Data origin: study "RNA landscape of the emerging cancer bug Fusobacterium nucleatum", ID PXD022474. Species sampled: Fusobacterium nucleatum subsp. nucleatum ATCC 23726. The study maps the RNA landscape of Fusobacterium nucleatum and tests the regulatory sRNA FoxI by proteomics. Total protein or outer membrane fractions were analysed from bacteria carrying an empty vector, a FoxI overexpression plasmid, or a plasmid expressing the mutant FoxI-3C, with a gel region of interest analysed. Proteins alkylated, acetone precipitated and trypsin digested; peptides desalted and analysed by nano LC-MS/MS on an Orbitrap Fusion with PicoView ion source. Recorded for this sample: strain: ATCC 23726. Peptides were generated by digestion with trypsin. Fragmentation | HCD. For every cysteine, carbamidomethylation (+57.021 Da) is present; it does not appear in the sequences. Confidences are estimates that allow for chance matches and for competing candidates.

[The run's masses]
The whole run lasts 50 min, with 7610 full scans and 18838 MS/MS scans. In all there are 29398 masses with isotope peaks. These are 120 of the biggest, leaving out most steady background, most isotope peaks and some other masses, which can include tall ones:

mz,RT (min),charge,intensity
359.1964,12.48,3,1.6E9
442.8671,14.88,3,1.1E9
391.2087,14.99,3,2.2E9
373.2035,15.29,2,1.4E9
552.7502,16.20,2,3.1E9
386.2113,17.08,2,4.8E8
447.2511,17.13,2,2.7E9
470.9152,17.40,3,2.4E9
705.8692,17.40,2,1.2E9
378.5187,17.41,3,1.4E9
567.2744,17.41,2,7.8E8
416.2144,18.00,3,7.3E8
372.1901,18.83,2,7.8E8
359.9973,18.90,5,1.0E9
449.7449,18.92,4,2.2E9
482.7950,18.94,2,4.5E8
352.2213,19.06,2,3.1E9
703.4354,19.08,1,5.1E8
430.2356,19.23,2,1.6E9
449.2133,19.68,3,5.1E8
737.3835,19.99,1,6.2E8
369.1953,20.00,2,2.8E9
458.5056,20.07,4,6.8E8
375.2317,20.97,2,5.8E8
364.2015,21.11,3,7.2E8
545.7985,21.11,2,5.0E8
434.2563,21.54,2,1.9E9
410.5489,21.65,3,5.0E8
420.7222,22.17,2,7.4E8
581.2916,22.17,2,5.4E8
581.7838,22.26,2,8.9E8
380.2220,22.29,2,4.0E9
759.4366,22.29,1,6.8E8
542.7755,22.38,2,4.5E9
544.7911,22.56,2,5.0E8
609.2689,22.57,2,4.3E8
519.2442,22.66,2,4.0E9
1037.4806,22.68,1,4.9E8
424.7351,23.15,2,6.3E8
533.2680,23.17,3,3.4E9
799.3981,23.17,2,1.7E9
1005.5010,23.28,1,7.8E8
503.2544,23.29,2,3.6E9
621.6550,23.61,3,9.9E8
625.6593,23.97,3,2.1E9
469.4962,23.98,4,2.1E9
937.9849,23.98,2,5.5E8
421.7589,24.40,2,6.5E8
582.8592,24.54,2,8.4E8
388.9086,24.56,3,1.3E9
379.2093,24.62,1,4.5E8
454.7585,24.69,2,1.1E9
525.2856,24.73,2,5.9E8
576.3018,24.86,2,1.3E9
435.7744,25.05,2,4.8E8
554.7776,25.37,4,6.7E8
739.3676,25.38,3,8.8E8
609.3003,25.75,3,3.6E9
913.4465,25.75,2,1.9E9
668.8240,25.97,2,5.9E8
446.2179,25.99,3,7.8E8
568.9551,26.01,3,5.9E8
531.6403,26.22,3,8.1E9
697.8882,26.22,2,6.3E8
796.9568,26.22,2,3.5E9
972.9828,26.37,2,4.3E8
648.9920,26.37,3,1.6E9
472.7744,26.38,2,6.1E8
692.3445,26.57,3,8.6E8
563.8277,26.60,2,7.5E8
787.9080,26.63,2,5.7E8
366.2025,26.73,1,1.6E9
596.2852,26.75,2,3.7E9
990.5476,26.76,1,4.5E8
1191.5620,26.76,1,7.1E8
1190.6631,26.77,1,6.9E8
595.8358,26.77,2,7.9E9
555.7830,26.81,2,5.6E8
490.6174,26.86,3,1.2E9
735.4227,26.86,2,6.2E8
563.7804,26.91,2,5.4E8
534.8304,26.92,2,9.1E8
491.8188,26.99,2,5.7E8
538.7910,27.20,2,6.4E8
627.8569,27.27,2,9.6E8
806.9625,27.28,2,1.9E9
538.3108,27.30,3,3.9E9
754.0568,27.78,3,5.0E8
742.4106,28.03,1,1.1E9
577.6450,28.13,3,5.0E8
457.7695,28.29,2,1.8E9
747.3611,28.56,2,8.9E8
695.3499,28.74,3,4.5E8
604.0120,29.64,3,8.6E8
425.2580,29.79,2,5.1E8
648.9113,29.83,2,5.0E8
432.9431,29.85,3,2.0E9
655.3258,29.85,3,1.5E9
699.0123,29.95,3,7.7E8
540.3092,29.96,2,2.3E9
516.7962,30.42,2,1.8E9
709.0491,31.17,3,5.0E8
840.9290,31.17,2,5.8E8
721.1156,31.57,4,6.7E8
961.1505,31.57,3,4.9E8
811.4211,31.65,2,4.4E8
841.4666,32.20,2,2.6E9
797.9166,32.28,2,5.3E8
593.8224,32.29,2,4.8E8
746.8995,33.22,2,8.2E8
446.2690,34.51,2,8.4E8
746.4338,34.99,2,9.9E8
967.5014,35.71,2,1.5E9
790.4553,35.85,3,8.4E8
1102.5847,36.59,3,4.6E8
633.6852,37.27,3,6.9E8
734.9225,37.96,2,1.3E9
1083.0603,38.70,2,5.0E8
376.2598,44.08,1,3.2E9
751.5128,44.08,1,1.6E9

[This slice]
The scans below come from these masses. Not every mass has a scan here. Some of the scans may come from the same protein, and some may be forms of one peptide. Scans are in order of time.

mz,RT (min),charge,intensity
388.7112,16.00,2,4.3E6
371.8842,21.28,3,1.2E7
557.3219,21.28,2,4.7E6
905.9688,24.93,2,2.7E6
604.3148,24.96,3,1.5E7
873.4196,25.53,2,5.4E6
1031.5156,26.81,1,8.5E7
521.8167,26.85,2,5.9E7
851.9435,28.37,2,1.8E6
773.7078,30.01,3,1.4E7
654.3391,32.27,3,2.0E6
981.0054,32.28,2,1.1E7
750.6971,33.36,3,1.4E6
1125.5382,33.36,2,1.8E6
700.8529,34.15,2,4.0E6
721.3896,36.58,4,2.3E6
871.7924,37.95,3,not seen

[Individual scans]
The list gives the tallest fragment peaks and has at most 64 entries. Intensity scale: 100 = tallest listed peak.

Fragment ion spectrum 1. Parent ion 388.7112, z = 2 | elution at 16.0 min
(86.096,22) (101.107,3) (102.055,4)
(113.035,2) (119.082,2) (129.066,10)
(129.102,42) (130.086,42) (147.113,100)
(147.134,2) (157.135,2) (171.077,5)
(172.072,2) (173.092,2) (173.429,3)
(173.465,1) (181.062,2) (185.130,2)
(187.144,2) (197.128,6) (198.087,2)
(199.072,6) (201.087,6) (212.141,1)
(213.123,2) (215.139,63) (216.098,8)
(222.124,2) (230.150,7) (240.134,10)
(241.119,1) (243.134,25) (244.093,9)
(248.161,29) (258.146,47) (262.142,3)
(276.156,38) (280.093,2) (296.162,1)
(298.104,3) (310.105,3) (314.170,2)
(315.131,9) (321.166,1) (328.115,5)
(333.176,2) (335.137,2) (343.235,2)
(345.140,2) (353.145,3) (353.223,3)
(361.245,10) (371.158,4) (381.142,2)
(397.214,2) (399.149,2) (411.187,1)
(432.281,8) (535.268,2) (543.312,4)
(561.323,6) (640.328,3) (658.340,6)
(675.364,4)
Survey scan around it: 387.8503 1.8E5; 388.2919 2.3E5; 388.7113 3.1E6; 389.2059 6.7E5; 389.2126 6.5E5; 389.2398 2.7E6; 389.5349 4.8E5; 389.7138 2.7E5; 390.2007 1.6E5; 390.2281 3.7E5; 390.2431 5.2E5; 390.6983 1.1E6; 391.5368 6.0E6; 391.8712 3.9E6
Identified fragments: [(147.11, "y1"), (215.14, "internal LT"), (130.09, "y1-NH3"), (129.10, "y1-H2O"), (248.16, "y2"), (86.10, "imm L/I"), (361.25, "y3"), (315.13, "internal NEA"), (244.09, "internal NE"), (216.10, "b2"), (432.28, "y4"), (230.15, "y2-H2O"), (201.09, "internal EA"), (197.13, "internal LT-H2O"), (561.32, "y5"), (658.34, "y6-NH3"), (199.07, "b2-NH3"), (328.12, "b3-NH3"), (675.36, "y6"), (102.06, "imm E"), (543.31, "y5-H2O"), (101.11, "imm K"), (198.09, "b2-H2O"), (185.13, "internal AL"), (187.14, "internal LT-CO"), (343.24, "y3-H2O"), (173.09, "internal EA-CO"), (314.17, "internal EAL"), (399.15, "b4-NH3"), (345.14, "b3"), (157.14, "internal AL-CO"), (296.16, "internal EAL-H2O")]
Likeliest peptide: TNEALTK [secure]

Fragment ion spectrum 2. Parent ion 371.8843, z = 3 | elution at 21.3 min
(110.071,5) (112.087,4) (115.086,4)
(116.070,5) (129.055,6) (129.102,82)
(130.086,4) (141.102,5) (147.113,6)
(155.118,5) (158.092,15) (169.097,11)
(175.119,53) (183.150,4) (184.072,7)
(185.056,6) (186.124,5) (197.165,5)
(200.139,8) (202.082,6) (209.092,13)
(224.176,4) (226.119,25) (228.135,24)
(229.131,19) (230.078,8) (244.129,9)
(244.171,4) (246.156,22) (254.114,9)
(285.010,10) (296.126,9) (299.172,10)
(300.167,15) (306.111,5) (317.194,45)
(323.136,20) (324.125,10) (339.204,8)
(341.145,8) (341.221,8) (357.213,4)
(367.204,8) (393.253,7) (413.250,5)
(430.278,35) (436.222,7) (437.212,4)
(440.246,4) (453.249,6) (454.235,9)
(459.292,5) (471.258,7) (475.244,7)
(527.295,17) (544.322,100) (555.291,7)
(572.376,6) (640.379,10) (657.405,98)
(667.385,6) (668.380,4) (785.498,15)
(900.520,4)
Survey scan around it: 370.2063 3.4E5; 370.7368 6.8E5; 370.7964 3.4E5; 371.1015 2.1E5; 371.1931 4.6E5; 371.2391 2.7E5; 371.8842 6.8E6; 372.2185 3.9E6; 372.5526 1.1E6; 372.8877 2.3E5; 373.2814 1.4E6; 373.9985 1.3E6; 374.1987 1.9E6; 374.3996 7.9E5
Identified fragments: [(544.32, "y5"), (657.41, "y6"), (175.12, "y1"), (317.19, "y3"), (430.28, "y4"), (228.14, "internal LN"), (246.16, "y2"), (229.13, "y2-NH3"), (527.30, "y5-NH3"), (158.09, "y1-NH3"), (785.50, "y7"), (300.17, "y3-NH3"), (299.17, "internal NLA"), (640.38, "y6-NH3"), (244.13, "internal DK"), (230.08, "internal ND"), (200.14, "internal LN-CO"), (341.22, "internal LNL"), (393.25, "y7²⁺"), (471.26, "internal NDKL"), (202.08, "internal ND-CO"), (413.25, "y4-NH3"), (186.12, "a2"), (112.09, "imm R-NH3"), (357.21, "internal DKL"), (900.52, "y8")]
Likeliest peptide: VNDKLNLAAR [secure]

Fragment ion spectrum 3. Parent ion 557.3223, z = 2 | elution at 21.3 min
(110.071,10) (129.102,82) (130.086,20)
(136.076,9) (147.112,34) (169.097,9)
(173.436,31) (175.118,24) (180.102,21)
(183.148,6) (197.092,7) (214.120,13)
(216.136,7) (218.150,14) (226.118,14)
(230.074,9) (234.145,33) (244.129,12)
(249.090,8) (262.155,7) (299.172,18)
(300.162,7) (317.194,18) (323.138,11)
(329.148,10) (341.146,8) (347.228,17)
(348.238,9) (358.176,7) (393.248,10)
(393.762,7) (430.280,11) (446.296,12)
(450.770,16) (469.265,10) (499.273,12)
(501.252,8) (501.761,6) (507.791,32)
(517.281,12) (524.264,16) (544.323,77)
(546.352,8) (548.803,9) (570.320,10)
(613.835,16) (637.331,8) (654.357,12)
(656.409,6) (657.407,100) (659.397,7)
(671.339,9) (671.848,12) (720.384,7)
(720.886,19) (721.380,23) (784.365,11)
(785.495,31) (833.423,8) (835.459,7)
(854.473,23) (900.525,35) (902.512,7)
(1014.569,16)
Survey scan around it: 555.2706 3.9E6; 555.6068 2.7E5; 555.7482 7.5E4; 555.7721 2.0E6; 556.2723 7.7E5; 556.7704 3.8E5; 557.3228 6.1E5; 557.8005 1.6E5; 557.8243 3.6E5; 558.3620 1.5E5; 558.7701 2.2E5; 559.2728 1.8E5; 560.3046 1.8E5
Same neutral mass as scan 2, in a different charge state and at about the same time. Recurring here: scan 2's y1, y3, y4, y5, y6, y7, y7²⁺ and y8.
Identified fragments: [(657.41, "y6"), (544.32, "y5"), (900.53, "y8"), (507.79, "y9²⁺"), (785.50, "y7"), (175.12, "y1"), (299.17, "internal NLA"), (317.19, "y3"), (450.77, "y8²⁺"), (1014.57, "y9"), (214.12, "b2"), (499.27, "y9-NH3²⁺"), (244.13, "internal DK"), (430.28, "y4"), (329.15, "b3"), (570.32, "b5"), (393.25, "y7²⁺"), (548.80, "precursor-NH3²⁺"), (358.18, "internal NDK"), (216.14, "internal DK-CO"), (197.09, "b2-NH3"), (300.16, "y3-NH3")]
Likeliest peptide: VNDKLNLAAR [secure]

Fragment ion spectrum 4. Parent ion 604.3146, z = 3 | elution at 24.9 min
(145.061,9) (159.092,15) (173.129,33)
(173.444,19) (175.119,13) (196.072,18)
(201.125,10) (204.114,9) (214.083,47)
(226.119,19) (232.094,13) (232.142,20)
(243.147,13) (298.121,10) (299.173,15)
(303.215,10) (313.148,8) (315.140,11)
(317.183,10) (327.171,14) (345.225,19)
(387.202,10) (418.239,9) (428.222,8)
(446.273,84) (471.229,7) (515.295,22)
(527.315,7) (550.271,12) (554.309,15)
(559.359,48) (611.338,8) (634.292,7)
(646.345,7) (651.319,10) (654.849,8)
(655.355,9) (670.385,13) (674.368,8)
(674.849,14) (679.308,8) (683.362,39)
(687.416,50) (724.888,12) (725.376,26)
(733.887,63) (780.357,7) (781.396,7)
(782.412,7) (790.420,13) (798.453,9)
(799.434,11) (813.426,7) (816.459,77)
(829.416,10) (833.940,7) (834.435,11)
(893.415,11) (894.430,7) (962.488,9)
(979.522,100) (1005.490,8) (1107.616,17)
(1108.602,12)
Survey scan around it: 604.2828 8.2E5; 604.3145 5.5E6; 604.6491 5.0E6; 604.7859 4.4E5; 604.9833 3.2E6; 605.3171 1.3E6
Identified fragments: [(979.52, "y8"), (446.27, "y4"), (816.46, "y7"), (733.89, "y13²⁺"), (687.42, "y6"), (559.36, "y5"), (214.08, "b3-H2O"), (683.36, "y12²⁺"), (173.13, "internal SL-CO"), (725.38, "y13-NH3²⁺"), (232.14, "y2"), (345.23, "y3"), (1107.62, "y9"), (554.31, "y9²⁺"), (327.17, "b4-H2O"), (674.85, "y12-NH3²⁺"), (790.42, "y14²⁺"), (175.12, "y1"), (232.09, "b3"), (670.39, "y6-NH3"), (243.15, "internal NK"), (724.89, "y13-H2O²⁺"), (834.44, "y15²⁺ M+1"), (799.43, "y7-NH3"), (201.13, "internal SL"), (387.20, "internal GSNK"), (655.36, "y11²⁺ M+1"), (145.06, "b2"), (798.45, "y7-H2O"), (962.49, "y8-NH3"), (654.85, "y11²⁺"), (611.34, "y10²⁺"), (781.40, "b15-H2O²⁺"), (833.94, "y15²⁺"), (646.35, "y11-NH3²⁺")]
Likeliest peptide: GSSLTGSNKYEQITLGR [secure]

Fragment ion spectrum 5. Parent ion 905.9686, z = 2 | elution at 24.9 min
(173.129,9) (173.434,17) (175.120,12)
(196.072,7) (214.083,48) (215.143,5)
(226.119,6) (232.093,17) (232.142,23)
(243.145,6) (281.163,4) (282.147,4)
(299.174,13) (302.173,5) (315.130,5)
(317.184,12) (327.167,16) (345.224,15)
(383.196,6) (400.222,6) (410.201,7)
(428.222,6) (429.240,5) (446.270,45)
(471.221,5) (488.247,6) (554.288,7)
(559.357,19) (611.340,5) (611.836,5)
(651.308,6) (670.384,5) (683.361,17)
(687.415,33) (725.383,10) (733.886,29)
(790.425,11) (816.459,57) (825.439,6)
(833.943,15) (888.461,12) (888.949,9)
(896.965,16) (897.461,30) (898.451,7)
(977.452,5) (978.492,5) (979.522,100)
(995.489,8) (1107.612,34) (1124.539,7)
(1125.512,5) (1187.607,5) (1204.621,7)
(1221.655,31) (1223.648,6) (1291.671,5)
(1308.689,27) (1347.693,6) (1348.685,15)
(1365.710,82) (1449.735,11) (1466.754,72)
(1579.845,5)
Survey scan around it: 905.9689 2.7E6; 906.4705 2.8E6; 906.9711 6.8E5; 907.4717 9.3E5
Same neutral mass as scan 4, at another charge and at about the same time. The peaks in common include scan 4's y7, y8, y9, y10²⁺, y12²⁺, y13²⁺, y14²⁺ and y15²⁺.
Identified fragments: [(979.52, "y8"), (1365.71, "y12"), (1466.75, "y13"), (816.46, "y7"), (214.08, "b3-H2O"), (446.27, "y4"), (1107.61, "y9"), (687.42, "y6"), (1221.66, "y10"), (897.46, "precursor-NH3²⁺"), (733.89, "y13²⁺"), (1308.69, "y11"), (232.14, "y2"), (559.36, "y5"), (232.09, "b3"), (683.36, "y12²⁺"), (896.97, "precursor-H2O²⁺"), (327.17, "b4-H2O"), (1348.69, "y12-NH3"), (345.22, "y3"), (833.94, "y15²⁺"), (175.12, "y1"), (1449.74, "y13-NH3"), (790.43, "y14²⁺"), (725.38, "y13-NH3²⁺"), (995.49, "b10"), (1204.62, "y10-NH3"), (1124.54, "b11"), (428.22, "b5-H2O"), (243.15, "internal NK"), (1347.69, "y12-H2O"), (825.44, "y15-NH3²⁺"), (429.24, "y4-NH3"), (611.84, "y10²⁺ M+1"), (302.17, "internal SLT"), (670.38, "y6-NH3"), (1291.67, "y11-NH3"), (1579.85, "y14"), (611.34, "y10²⁺")]
Likeliest peptide: GSSLTGSNKYEQITLGR [secure]

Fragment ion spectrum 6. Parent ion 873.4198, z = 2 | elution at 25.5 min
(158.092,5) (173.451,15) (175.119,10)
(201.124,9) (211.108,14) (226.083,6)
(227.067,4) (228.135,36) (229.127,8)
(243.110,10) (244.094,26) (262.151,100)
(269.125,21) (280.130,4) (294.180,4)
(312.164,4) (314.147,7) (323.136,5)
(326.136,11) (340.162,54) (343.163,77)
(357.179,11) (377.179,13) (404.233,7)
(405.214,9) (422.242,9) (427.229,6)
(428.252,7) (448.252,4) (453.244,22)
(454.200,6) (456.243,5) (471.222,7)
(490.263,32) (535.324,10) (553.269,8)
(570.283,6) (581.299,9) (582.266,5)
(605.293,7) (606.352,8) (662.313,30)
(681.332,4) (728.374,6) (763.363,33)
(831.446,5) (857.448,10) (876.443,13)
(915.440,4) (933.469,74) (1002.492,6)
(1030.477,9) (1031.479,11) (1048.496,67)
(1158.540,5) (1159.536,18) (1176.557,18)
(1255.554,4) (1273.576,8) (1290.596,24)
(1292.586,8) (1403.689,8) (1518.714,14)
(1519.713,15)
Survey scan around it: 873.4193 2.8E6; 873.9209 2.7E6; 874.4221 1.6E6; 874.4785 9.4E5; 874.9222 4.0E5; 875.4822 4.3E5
Identified fragments: [(262.15, "y2"), (343.16, "b3"), (933.47, "y9"), (1048.50, "y10"), (228.14, "b2"), (763.36, "y7"), (490.26, "y4"), (662.31, "y6"), (244.09, "internal QD"), (1290.60, "y12"), (1176.56, "y11"), (1159.54, "y11-NH3"), (1519.71, "y14 M+1"), (211.11, "b2-NH3"), (1518.71, "y14"), (377.18, "y3"), (876.44, "y8"), (1031.48, "y10-NH3"), (326.14, "b3-NH3"), (357.18, "internal QDL"), (243.11, "internal NQ"), (175.12, "y1"), (1030.48, "y10-H2O"), (1403.69, "y13"), (1273.58, "y12-NH3"), (553.27, "b5-NH3"), (471.22, "internal QDLN"), (428.25, "a4"), (605.29, "y5"), (570.28, "b5"), (456.24, "b4"), (1158.54, "y11-H2O"), (158.09, "y1-NH3"), (681.33, "b6-NH3")]
Likeliest peptide: VQDLNQN[Deamidated]GLTGDIDSR [secure]

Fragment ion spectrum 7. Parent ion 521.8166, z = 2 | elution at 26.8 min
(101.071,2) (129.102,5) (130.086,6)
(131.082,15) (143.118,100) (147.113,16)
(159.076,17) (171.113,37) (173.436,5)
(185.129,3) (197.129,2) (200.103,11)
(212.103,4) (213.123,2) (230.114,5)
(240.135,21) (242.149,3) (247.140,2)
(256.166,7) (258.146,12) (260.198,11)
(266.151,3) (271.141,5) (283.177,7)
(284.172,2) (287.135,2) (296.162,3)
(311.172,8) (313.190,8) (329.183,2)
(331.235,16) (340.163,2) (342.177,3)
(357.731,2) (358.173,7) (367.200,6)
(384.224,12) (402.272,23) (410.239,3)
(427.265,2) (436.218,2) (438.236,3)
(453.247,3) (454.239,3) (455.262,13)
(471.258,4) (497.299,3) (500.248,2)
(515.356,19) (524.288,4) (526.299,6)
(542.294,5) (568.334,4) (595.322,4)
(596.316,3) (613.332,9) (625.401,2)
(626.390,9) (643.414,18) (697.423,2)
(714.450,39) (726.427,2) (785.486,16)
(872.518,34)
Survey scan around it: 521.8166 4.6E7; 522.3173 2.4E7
Identified fragments: [(143.12, "a2"), (714.45, "y7"), (171.11, "b2"), (872.52, "y9"), (402.27, "y4"), (240.14, "b3-H2O"), (515.36, "y5"), (643.41, "y6"), (159.08, "internal SA"), (147.11, "y1"), (785.49, "y8"), (331.24, "y3"), (131.08, "internal SA-CO"), (384.22, "internal AAQI"), (258.15, "b3"), (200.10, "internal AQ"), (260.20, "y2"), (626.39, "y6-NH3"), (311.17, "b4-H2O"), (313.19, "internal AQI"), (358.17, "internal SAAQ"), (256.17, "internal IAA"), (130.09, "y1-NH3"), (271.14, "internal AAQ"), (129.10, "y1-H2O"), (230.11, "internal SAA"), (212.10, "internal SAA-H2O"), (185.13, "internal IA"), (242.15, "internal QI"), (101.07, "imm Q"), (697.42, "y7-NH3"), (329.18, "b4"), (357.73, "y7²⁺")]
Likeliest peptide: GLSAAQIAAIK [secure]

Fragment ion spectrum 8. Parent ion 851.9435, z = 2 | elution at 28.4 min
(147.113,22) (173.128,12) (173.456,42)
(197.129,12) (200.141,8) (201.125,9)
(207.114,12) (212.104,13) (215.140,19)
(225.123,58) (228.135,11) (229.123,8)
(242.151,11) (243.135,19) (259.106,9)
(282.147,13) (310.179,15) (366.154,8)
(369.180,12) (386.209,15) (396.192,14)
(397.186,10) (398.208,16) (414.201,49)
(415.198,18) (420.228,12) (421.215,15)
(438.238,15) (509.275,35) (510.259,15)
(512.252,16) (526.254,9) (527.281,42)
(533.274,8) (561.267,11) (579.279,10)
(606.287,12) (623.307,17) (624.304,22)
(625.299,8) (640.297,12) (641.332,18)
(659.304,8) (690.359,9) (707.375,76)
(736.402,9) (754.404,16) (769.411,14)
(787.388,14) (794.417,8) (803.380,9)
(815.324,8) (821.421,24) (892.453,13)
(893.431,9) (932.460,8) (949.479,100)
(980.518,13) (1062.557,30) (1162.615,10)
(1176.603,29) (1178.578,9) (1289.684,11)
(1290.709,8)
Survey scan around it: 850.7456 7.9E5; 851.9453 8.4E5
Identified fragments: [(949.48, "y9"), (707.38, "y6"), (225.12, "b2-H2O"), (414.20, "b4"), (527.28, "b5"), (509.28, "y4"), (1062.56, "y10"), (1176.60, "y11"), (821.42, "y7"), (624.30, "b6-NH3"), (147.11, "y1"), (243.14, "b2"), (215.14, "a2"), (641.33, "b6"), (623.31, "b6-H2O"), (398.21, "internal PTAQ"), (754.40, "b7"), (310.18, "y2"), (510.26, "b5-NH3"), (438.24, "y3"), (421.22, "y3-NH3"), (396.19, "b4-H2O"), (892.45, "y8"), (212.10, "internal NP"), (282.15, "b3-H2O"), (420.23, "y3-H2O"), (561.27, "internal PTAQY"), (228.14, "internal NL"), (242.15, "internal IGA"), (1289.68, "y12"), (736.40, "b7-H2O"), (259.11, "internal SGN"), (690.36, "y6-NH3"), (794.42, "b8-NH3"), (200.14, "internal NL-CO"), (932.46, "y9-NH3")]
Likeliest peptide: [Acetyl]-LSGNLNIGANPTAQYK [favoured]

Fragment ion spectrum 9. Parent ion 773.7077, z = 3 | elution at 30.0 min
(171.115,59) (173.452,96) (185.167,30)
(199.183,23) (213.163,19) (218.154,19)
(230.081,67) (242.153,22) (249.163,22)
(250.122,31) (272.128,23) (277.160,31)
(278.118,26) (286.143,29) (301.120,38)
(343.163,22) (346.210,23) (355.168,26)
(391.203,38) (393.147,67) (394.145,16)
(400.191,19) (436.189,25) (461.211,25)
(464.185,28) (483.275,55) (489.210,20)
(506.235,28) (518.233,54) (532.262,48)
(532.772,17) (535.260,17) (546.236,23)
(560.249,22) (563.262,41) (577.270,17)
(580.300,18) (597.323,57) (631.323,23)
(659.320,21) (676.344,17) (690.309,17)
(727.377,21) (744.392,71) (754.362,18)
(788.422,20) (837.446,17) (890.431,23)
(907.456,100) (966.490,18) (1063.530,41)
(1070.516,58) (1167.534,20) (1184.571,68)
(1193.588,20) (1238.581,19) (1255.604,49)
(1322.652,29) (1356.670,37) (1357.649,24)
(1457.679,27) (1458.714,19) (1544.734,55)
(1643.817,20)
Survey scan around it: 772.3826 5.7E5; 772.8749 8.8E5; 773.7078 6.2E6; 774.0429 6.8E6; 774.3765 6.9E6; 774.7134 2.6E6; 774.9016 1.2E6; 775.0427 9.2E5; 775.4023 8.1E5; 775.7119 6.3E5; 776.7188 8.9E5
Identified fragments: [(907.46, "y7"), (744.39, "y6"), (1184.57, "y9"), (393.15, "internal DNY"), (171.12, "b2"), (1070.52, "y8"), (597.32, "y5"), (1544.73, "y13"), (483.28, "y4"), (1255.60, "y10"), (563.26, "b5"), (301.12, "internal ADN"), (391.20, "internal NYL"), (1356.67, "y11"), (286.14, "b3"), (506.24, "internal DNYL"), (464.19, "internal ADNY"), (1457.68, "y12"), (346.21, "y3"), (890.43, "y7-NH3"), (546.24, "b5-NH3"), (659.32, "b6-NH3"), (1167.53, "y9-NH3"), (1643.82, "y14"), (400.19, "b4"), (1238.58, "y10-NH3"), (218.15, "y2"), (580.30, "y5-NH3"), (676.34, "b6"), (535.26, "a5")]
Likeliest peptide: VADNYLVSTTANYYFNHQAK [secure]

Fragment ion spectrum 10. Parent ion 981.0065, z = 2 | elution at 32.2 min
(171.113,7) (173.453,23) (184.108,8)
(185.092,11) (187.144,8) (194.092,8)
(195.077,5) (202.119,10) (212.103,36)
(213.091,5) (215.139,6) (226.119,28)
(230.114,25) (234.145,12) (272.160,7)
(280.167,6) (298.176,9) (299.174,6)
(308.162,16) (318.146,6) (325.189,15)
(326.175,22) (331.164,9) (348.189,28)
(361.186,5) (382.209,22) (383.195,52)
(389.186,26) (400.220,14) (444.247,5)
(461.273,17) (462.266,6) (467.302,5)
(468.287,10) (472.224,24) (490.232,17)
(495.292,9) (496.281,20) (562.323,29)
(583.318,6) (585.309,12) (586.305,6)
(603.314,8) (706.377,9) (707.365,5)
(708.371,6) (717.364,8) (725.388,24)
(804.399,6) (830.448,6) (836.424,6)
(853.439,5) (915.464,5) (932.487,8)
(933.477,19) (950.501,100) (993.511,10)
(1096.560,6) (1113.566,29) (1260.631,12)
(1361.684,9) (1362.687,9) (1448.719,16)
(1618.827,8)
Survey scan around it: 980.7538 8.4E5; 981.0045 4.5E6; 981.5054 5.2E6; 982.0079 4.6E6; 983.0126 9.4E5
Identified fragments: [(950.50, "y8"), (383.20, "b4-NH3"), (212.10, "b2-H2O"), (562.32, "y5"), (1113.57, "y9"), (226.12, "internal PQ"), (348.19, "y3"), (389.19, "internal YPQ"), (230.11, "b2"), (725.39, "y6"), (382.21, "b4-H2O"), (326.18, "b3-NH3"), (496.28, "b5-NH3"), (933.48, "y8-NH3"), (461.27, "y4"), (490.23, "internal PQYT"), (1448.72, "y12"), (325.19, "b3-H2O"), (400.22, "b4"), (234.15, "y2"), (1260.63, "y10"), (993.51, "b9-H2O"), (202.12, "a2"), (1362.69, "y11 M+1"), (331.16, "y3-NH3"), (495.29, "b5-H2O"), (1361.68, "y11"), (932.49, "y8-H2O"), (717.36, "internal PQYTIN"), (603.31, "internal PQYTI"), (187.14, "internal TI-CO"), (1618.83, "y14"), (272.16, "internal TIG"), (171.11, "internal IG"), (830.45, "b8-H2O"), (836.42, "y7-NH3"), (215.14, "internal TI"), (583.32, "b6-NH3"), (708.37, "y6-NH3"), (707.37, "y6-H2O"), (444.25, "y4-NH3"), (213.09, "b2-NH3"), (853.44, "y7")]
Likeliest peptide: QTIGLSTFYPQYTINSK [secure]

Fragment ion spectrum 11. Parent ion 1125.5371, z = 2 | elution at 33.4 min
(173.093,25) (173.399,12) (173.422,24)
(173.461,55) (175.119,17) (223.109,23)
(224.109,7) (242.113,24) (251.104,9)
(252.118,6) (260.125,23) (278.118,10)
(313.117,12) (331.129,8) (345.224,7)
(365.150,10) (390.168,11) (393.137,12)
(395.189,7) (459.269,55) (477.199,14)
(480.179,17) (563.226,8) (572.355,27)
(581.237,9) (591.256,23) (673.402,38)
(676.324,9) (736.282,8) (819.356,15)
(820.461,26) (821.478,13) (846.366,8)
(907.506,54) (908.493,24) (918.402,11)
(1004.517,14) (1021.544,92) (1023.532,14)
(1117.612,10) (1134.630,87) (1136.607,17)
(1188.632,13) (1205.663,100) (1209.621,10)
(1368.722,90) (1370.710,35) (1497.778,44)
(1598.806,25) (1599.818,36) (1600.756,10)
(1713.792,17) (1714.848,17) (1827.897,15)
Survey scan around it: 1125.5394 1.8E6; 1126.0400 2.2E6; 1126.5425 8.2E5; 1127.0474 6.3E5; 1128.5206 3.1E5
Identified fragments: [(1205.66, "y12"), (1021.54, "y10"), (1368.72, "y13"), (1134.63, "y11"), (459.27, "y5"), (907.51, "y9"), (1497.78, "y14"), (673.40, "y7"), (1599.82, "y15 M+1"), (572.36, "y6"), (820.46, "y8"), (1598.81, "y15"), (173.09, "b2"), (242.11, "b3-H2O"), (223.11, "internal SY-CO"), (260.13, "b3"), (175.12, "y1"), (1827.90, "y17"), (1004.52, "y10-NH3"), (1188.63, "y12-NH3"), (313.12, "internal NDT-H2O"), (1117.61, "y11-NH3"), (251.10, "internal SY"), (736.28, "b7-NH3"), (331.13, "internal NDT"), (224.11, "internal SY-CO M+1"), (345.22, "y3")]
Likeliest peptide: TASYNDTEYALNSFTLGGGIR [secure]

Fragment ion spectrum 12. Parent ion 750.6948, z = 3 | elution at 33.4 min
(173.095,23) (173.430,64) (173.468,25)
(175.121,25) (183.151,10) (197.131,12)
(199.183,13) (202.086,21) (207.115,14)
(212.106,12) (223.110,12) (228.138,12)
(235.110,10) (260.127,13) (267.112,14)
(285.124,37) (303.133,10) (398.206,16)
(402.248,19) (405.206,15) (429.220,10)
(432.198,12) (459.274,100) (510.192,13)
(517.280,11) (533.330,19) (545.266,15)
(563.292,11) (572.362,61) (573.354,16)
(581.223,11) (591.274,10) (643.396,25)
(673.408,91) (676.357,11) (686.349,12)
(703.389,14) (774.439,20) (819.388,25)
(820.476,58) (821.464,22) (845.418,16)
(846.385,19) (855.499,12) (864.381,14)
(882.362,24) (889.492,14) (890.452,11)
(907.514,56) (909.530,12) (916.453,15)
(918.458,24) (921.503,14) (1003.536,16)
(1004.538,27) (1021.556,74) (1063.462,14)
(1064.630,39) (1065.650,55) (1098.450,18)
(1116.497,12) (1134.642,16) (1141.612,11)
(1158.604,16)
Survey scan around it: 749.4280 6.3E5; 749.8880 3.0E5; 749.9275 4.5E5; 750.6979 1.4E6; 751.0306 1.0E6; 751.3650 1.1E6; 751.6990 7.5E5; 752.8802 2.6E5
The same neutral mass as scan 11, in a different charge state and at about the same time. Recurring here: that scan's y1, y5, y6, y7, y8, y9, y10 and y11.
Identified fragments: [(459.27, "y5"), (673.41, "y7"), (1021.56, "y10"), (572.36, "y6"), (820.48, "y8"), (907.51, "y9"), (1004.54, "y10-NH3"), (175.12, "y1"), (882.36, "b8"), (173.10, "b2"), (202.09, "internal NS"), (402.25, "y4"), (1098.45, "b10-H2O"), (1003.54, "y10-H2O"), (1134.64, "y11"), (889.49, "y9-H2O"), (207.12, "internal YA-CO"), (260.13, "b3"), (228.14, "internal LN"), (676.36, "y13-NH3²⁺"), (235.11, "internal YA")]
Likeliest peptide: TASYNDTEYALNSFTLGGGIR [secure]

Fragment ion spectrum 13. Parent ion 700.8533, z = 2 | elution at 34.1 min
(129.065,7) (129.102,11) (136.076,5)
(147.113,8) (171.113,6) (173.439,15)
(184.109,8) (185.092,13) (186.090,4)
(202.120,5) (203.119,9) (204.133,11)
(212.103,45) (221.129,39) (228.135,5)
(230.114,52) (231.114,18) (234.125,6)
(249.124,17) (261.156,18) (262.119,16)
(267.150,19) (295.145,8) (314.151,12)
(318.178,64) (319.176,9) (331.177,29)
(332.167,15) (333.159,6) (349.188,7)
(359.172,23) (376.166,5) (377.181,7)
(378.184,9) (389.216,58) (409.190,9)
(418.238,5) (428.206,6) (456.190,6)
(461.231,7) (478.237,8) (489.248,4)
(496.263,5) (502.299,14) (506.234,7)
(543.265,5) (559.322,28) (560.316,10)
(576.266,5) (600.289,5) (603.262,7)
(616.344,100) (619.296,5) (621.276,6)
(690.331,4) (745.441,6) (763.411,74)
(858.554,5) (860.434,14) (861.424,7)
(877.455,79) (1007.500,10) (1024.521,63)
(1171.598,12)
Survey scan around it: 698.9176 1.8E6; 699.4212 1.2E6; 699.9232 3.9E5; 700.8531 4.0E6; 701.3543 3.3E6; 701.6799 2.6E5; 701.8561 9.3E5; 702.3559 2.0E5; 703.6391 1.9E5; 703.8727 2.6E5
Identified fragments: [(616.34, "y8"), (877.46, "y10"), (763.41, "y9"), (318.18, "y4"), (1024.52, "y11"), (389.22, "y5"), (230.11, "b3"), (212.10, "b3-H2O"), (221.13, "internal TF-CO"), (559.32, "y7"), (359.17, "b4-H2O"), (267.15, "internal FF-CO"), (231.11, "internal TF-H2O"), (261.16, "y3"), (249.12, "internal TF"), (262.12, "internal FN"), (860.43, "y10-NH3"), (502.30, "y6"), (1171.60, "y12"), (129.10, "y1-H2O"), (204.13, "y2"), (1007.50, "y11-NH3"), (409.19, "internal FFN"), (295.15, "internal FF"), (147.11, "y1"), (506.23, "b5-H2O"), (349.19, "a4"), (377.18, "b4"), (129.07, "b2"), (171.11, "internal GL"), (234.13, "internal FN-CO"), (621.28, "b6-NH3"), (228.14, "internal GGL"), (202.12, "a3")]
Likeliest peptide: GATFFNFGGLAGGGK [secure]

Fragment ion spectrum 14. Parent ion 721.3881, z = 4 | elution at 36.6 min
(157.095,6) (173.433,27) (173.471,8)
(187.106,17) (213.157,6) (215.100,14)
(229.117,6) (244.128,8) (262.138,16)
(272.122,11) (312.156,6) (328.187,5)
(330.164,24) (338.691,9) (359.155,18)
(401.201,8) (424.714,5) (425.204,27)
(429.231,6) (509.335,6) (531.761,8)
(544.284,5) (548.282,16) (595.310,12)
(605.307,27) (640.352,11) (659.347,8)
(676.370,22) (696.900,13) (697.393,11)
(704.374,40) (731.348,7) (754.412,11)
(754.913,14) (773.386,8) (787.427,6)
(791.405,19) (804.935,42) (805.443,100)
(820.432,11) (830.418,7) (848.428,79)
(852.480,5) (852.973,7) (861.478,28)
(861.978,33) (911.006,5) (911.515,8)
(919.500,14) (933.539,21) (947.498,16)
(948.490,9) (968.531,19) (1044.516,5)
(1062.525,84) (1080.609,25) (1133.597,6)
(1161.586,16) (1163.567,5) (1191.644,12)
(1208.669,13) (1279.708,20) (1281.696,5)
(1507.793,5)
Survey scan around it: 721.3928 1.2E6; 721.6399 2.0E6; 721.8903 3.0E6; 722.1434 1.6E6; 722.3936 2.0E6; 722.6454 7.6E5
Identified fragments: [(805.44, "y7"), (1062.53, "b10"), (848.43, "b8"), (804.94, "y14²⁺"), (704.37, "b6"), (861.98, "y15²⁺ M+1"), (861.48, "y15²⁺"), (605.31, "b5"), (425.20, "y3"), (1080.61, "y9"), (330.16, "internal LTD"), (933.54, "y8"), (1279.71, "y11"), (968.53, "y17²⁺"), (791.41, "b7"), (359.16, "internal DGVS"), (187.11, "internal VS"), (947.50, "b9"), (548.28, "b4"), (262.14, "y2"), (1161.59, "b11"), (919.50, "a9"), (754.91, "y13²⁺ M+1"), (1208.67, "y10"), (696.90, "y12²⁺"), (595.31, "y5"), (1191.64, "y10-NH3"), (640.35, "y11²⁺"), (272.12, "internal DGV"), (820.43, "a8"), (754.41, "y13²⁺"), (401.20, "internal TDLA"), (911.52, "y16²⁺ M+1"), (531.76, "b10²⁺"), (244.13, "y2-H2O"), (773.39, "b7-H2O"), (830.42, "b8-H2O"), (852.97, "y15-NH3²⁺"), (229.12, "internal DL"), (787.43, "y7-H2O"), (312.16, "internal LTD-H2O"), (1133.60, "a11"), (424.71, "b8²⁺"), (911.01, "y16²⁺"), (852.48, "y15-H2O²⁺"), (1044.52, "b10-H2O"), (328.19, "internal DVL")]
Likeliest peptide: LRYDGVSGVDVLTDLAQFKPLGIYDK [secure]

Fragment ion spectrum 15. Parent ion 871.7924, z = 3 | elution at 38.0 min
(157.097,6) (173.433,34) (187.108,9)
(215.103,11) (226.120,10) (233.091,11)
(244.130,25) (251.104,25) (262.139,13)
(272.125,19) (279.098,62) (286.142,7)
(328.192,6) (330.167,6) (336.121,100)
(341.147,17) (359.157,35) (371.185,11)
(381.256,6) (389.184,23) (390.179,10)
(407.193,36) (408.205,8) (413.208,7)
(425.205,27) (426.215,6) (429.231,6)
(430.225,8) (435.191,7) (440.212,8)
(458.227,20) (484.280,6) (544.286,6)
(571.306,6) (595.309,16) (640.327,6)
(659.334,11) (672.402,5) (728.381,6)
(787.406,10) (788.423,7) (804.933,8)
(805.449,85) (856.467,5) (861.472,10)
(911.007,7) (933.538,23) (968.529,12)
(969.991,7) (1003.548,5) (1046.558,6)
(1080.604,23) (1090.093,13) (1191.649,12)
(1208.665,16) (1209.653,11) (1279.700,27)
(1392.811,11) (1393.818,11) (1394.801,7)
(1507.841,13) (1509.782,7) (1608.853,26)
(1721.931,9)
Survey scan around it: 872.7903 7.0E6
Relative to scan 14, this peptide measures about 269.17 Da lighter. Shared peaks include scan 14's y8, y9, y10, y11, y14²⁺, y15²⁺, y16²⁺ and y17²⁺.
Identified fragments: [(336.12, "b3"), (805.45, "y7"), (279.10, "b2"), (407.19, "y3-H2O"), (359.16, "internal DGVS"), (1279.70, "y11"), (425.21, "y3"), (1608.85, "y14"), (251.10, "a2"), (244.13, "y2-H2O"), (1080.60, "y9"), (933.54, "y8"), (272.13, "internal DGV"), (595.31, "y5"), (1208.67, "y10"), (262.14, "y2"), (1090.09, "y20²⁺"), (1507.84, "y13"), (1191.65, "y10-NH3"), (968.53, "y17²⁺"), (1393.82, "y12 M+1"), (1392.81, "y12"), (215.10, "internal VD"), (659.33, "internal PLGIYD"), (861.47, "y15²⁺"), (1721.93, "y15"), (187.11, "internal VS"), (804.93, "y14²⁺"), (788.42, "y7-NH3"), (435.19, "b4"), (911.01, "y16²⁺"), (330.17, "internal LTD"), (157.10, "internal GV"), (1046.56, "y19²⁺"), (429.23, "internal DVLT")]
Likeliest peptide: YDGVSGVDVLTDLAQFKPLGIYDK [probable]

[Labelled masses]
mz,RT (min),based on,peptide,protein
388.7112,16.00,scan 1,TNEALTK,"Outer membrane protein transport protein, Ompp1/FadL/TodX family (D5RA45)"
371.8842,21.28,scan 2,VNDKLNLAAR,"Outer membrane protein transport protein, Ompp1/FadL/TodX family (D5RA45)"
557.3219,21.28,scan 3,VNDKLNLAAR,"Outer membrane protein transport protein, Ompp1/FadL/TodX family (D5RA45)"
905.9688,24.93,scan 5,GSSLTGSNKYEQITLGR,"Outer membrane protein transport protein, Ompp1/FadL/TodX family (D5RA45)"
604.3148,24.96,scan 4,GSSLTGSNKYEQITLGR,"Outer membrane protein transport protein, Ompp1/FadL/TodX family (D5RA45)"
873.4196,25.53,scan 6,VQDLNQN[Deamidated]GLTGDIDSR,"Outer membrane protein transport protein, Ompp1/FadL/TodX family (D5RA45)"
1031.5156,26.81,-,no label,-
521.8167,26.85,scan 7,GLSAAQIAAIK,"Outer membrane protein transport protein, Ompp1/FadL/TodX family (D5RA45)"
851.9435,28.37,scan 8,[Acetyl]-LSGNLNIGANPTAQYK (uncertain),"Outer membrane protein transport protein, Ompp1/FadL/TodX family (D5RA45), if the peptide is right"
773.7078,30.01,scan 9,VADNYLVSTTANYYFNHQAK,"Outer membrane protein transport protein, Ompp1/FadL/TodX family (D5RA45)"
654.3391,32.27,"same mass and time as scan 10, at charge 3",QTIGLSTFYPQYTINSK,"Outer membrane protein transport protein, Ompp1/FadL/TodX family (D5RA45)"
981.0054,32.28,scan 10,QTIGLSTFYPQYTINSK,"Outer membrane protein transport protein, Ompp1/FadL/TodX family (D5RA45)"
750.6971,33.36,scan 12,TASYNDTEYALNSFTLGGGIR,"Outer membrane protein transport protein, Ompp1/FadL/TodX family (D5RA45)"
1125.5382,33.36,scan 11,TASYNDTEYALNSFTLGGGIR,"Outer membrane protein transport protein, Ompp1/FadL/TodX family (D5RA45)"
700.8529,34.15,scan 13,GATFFNFGGLAGGGK,"Outer membrane protein transport protein, Ompp1/FadL/TodX family (D5RA45)"
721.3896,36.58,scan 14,LRYDGVSGVDVLTDLAQFKPLGIYDK,"Outer membrane protein transport protein, Ompp1/FadL/TodX family (D5RA45)"
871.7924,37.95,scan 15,YDGVSGVDVLTDLAQFKPLGIYDK,"Outer membrane protein transport protein, Ompp1/FadL/TodX family (D5RA45)"

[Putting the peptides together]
- Scans 1, 2, 3, 4, 5, 6, 7, 9, 10, 11, 12, 13, 14 and 15: 11 peptides of Outer membrane protein transport protein, Ompp1/FadL/TodX family (HMPREF0397_0080, D5RA45). These scans cover residues 101-158, 219-229, 233-239, 244-259, 275-284, 310-326, 343-362 and 411-431 of its 483 residues. Scan 8 may belong here too.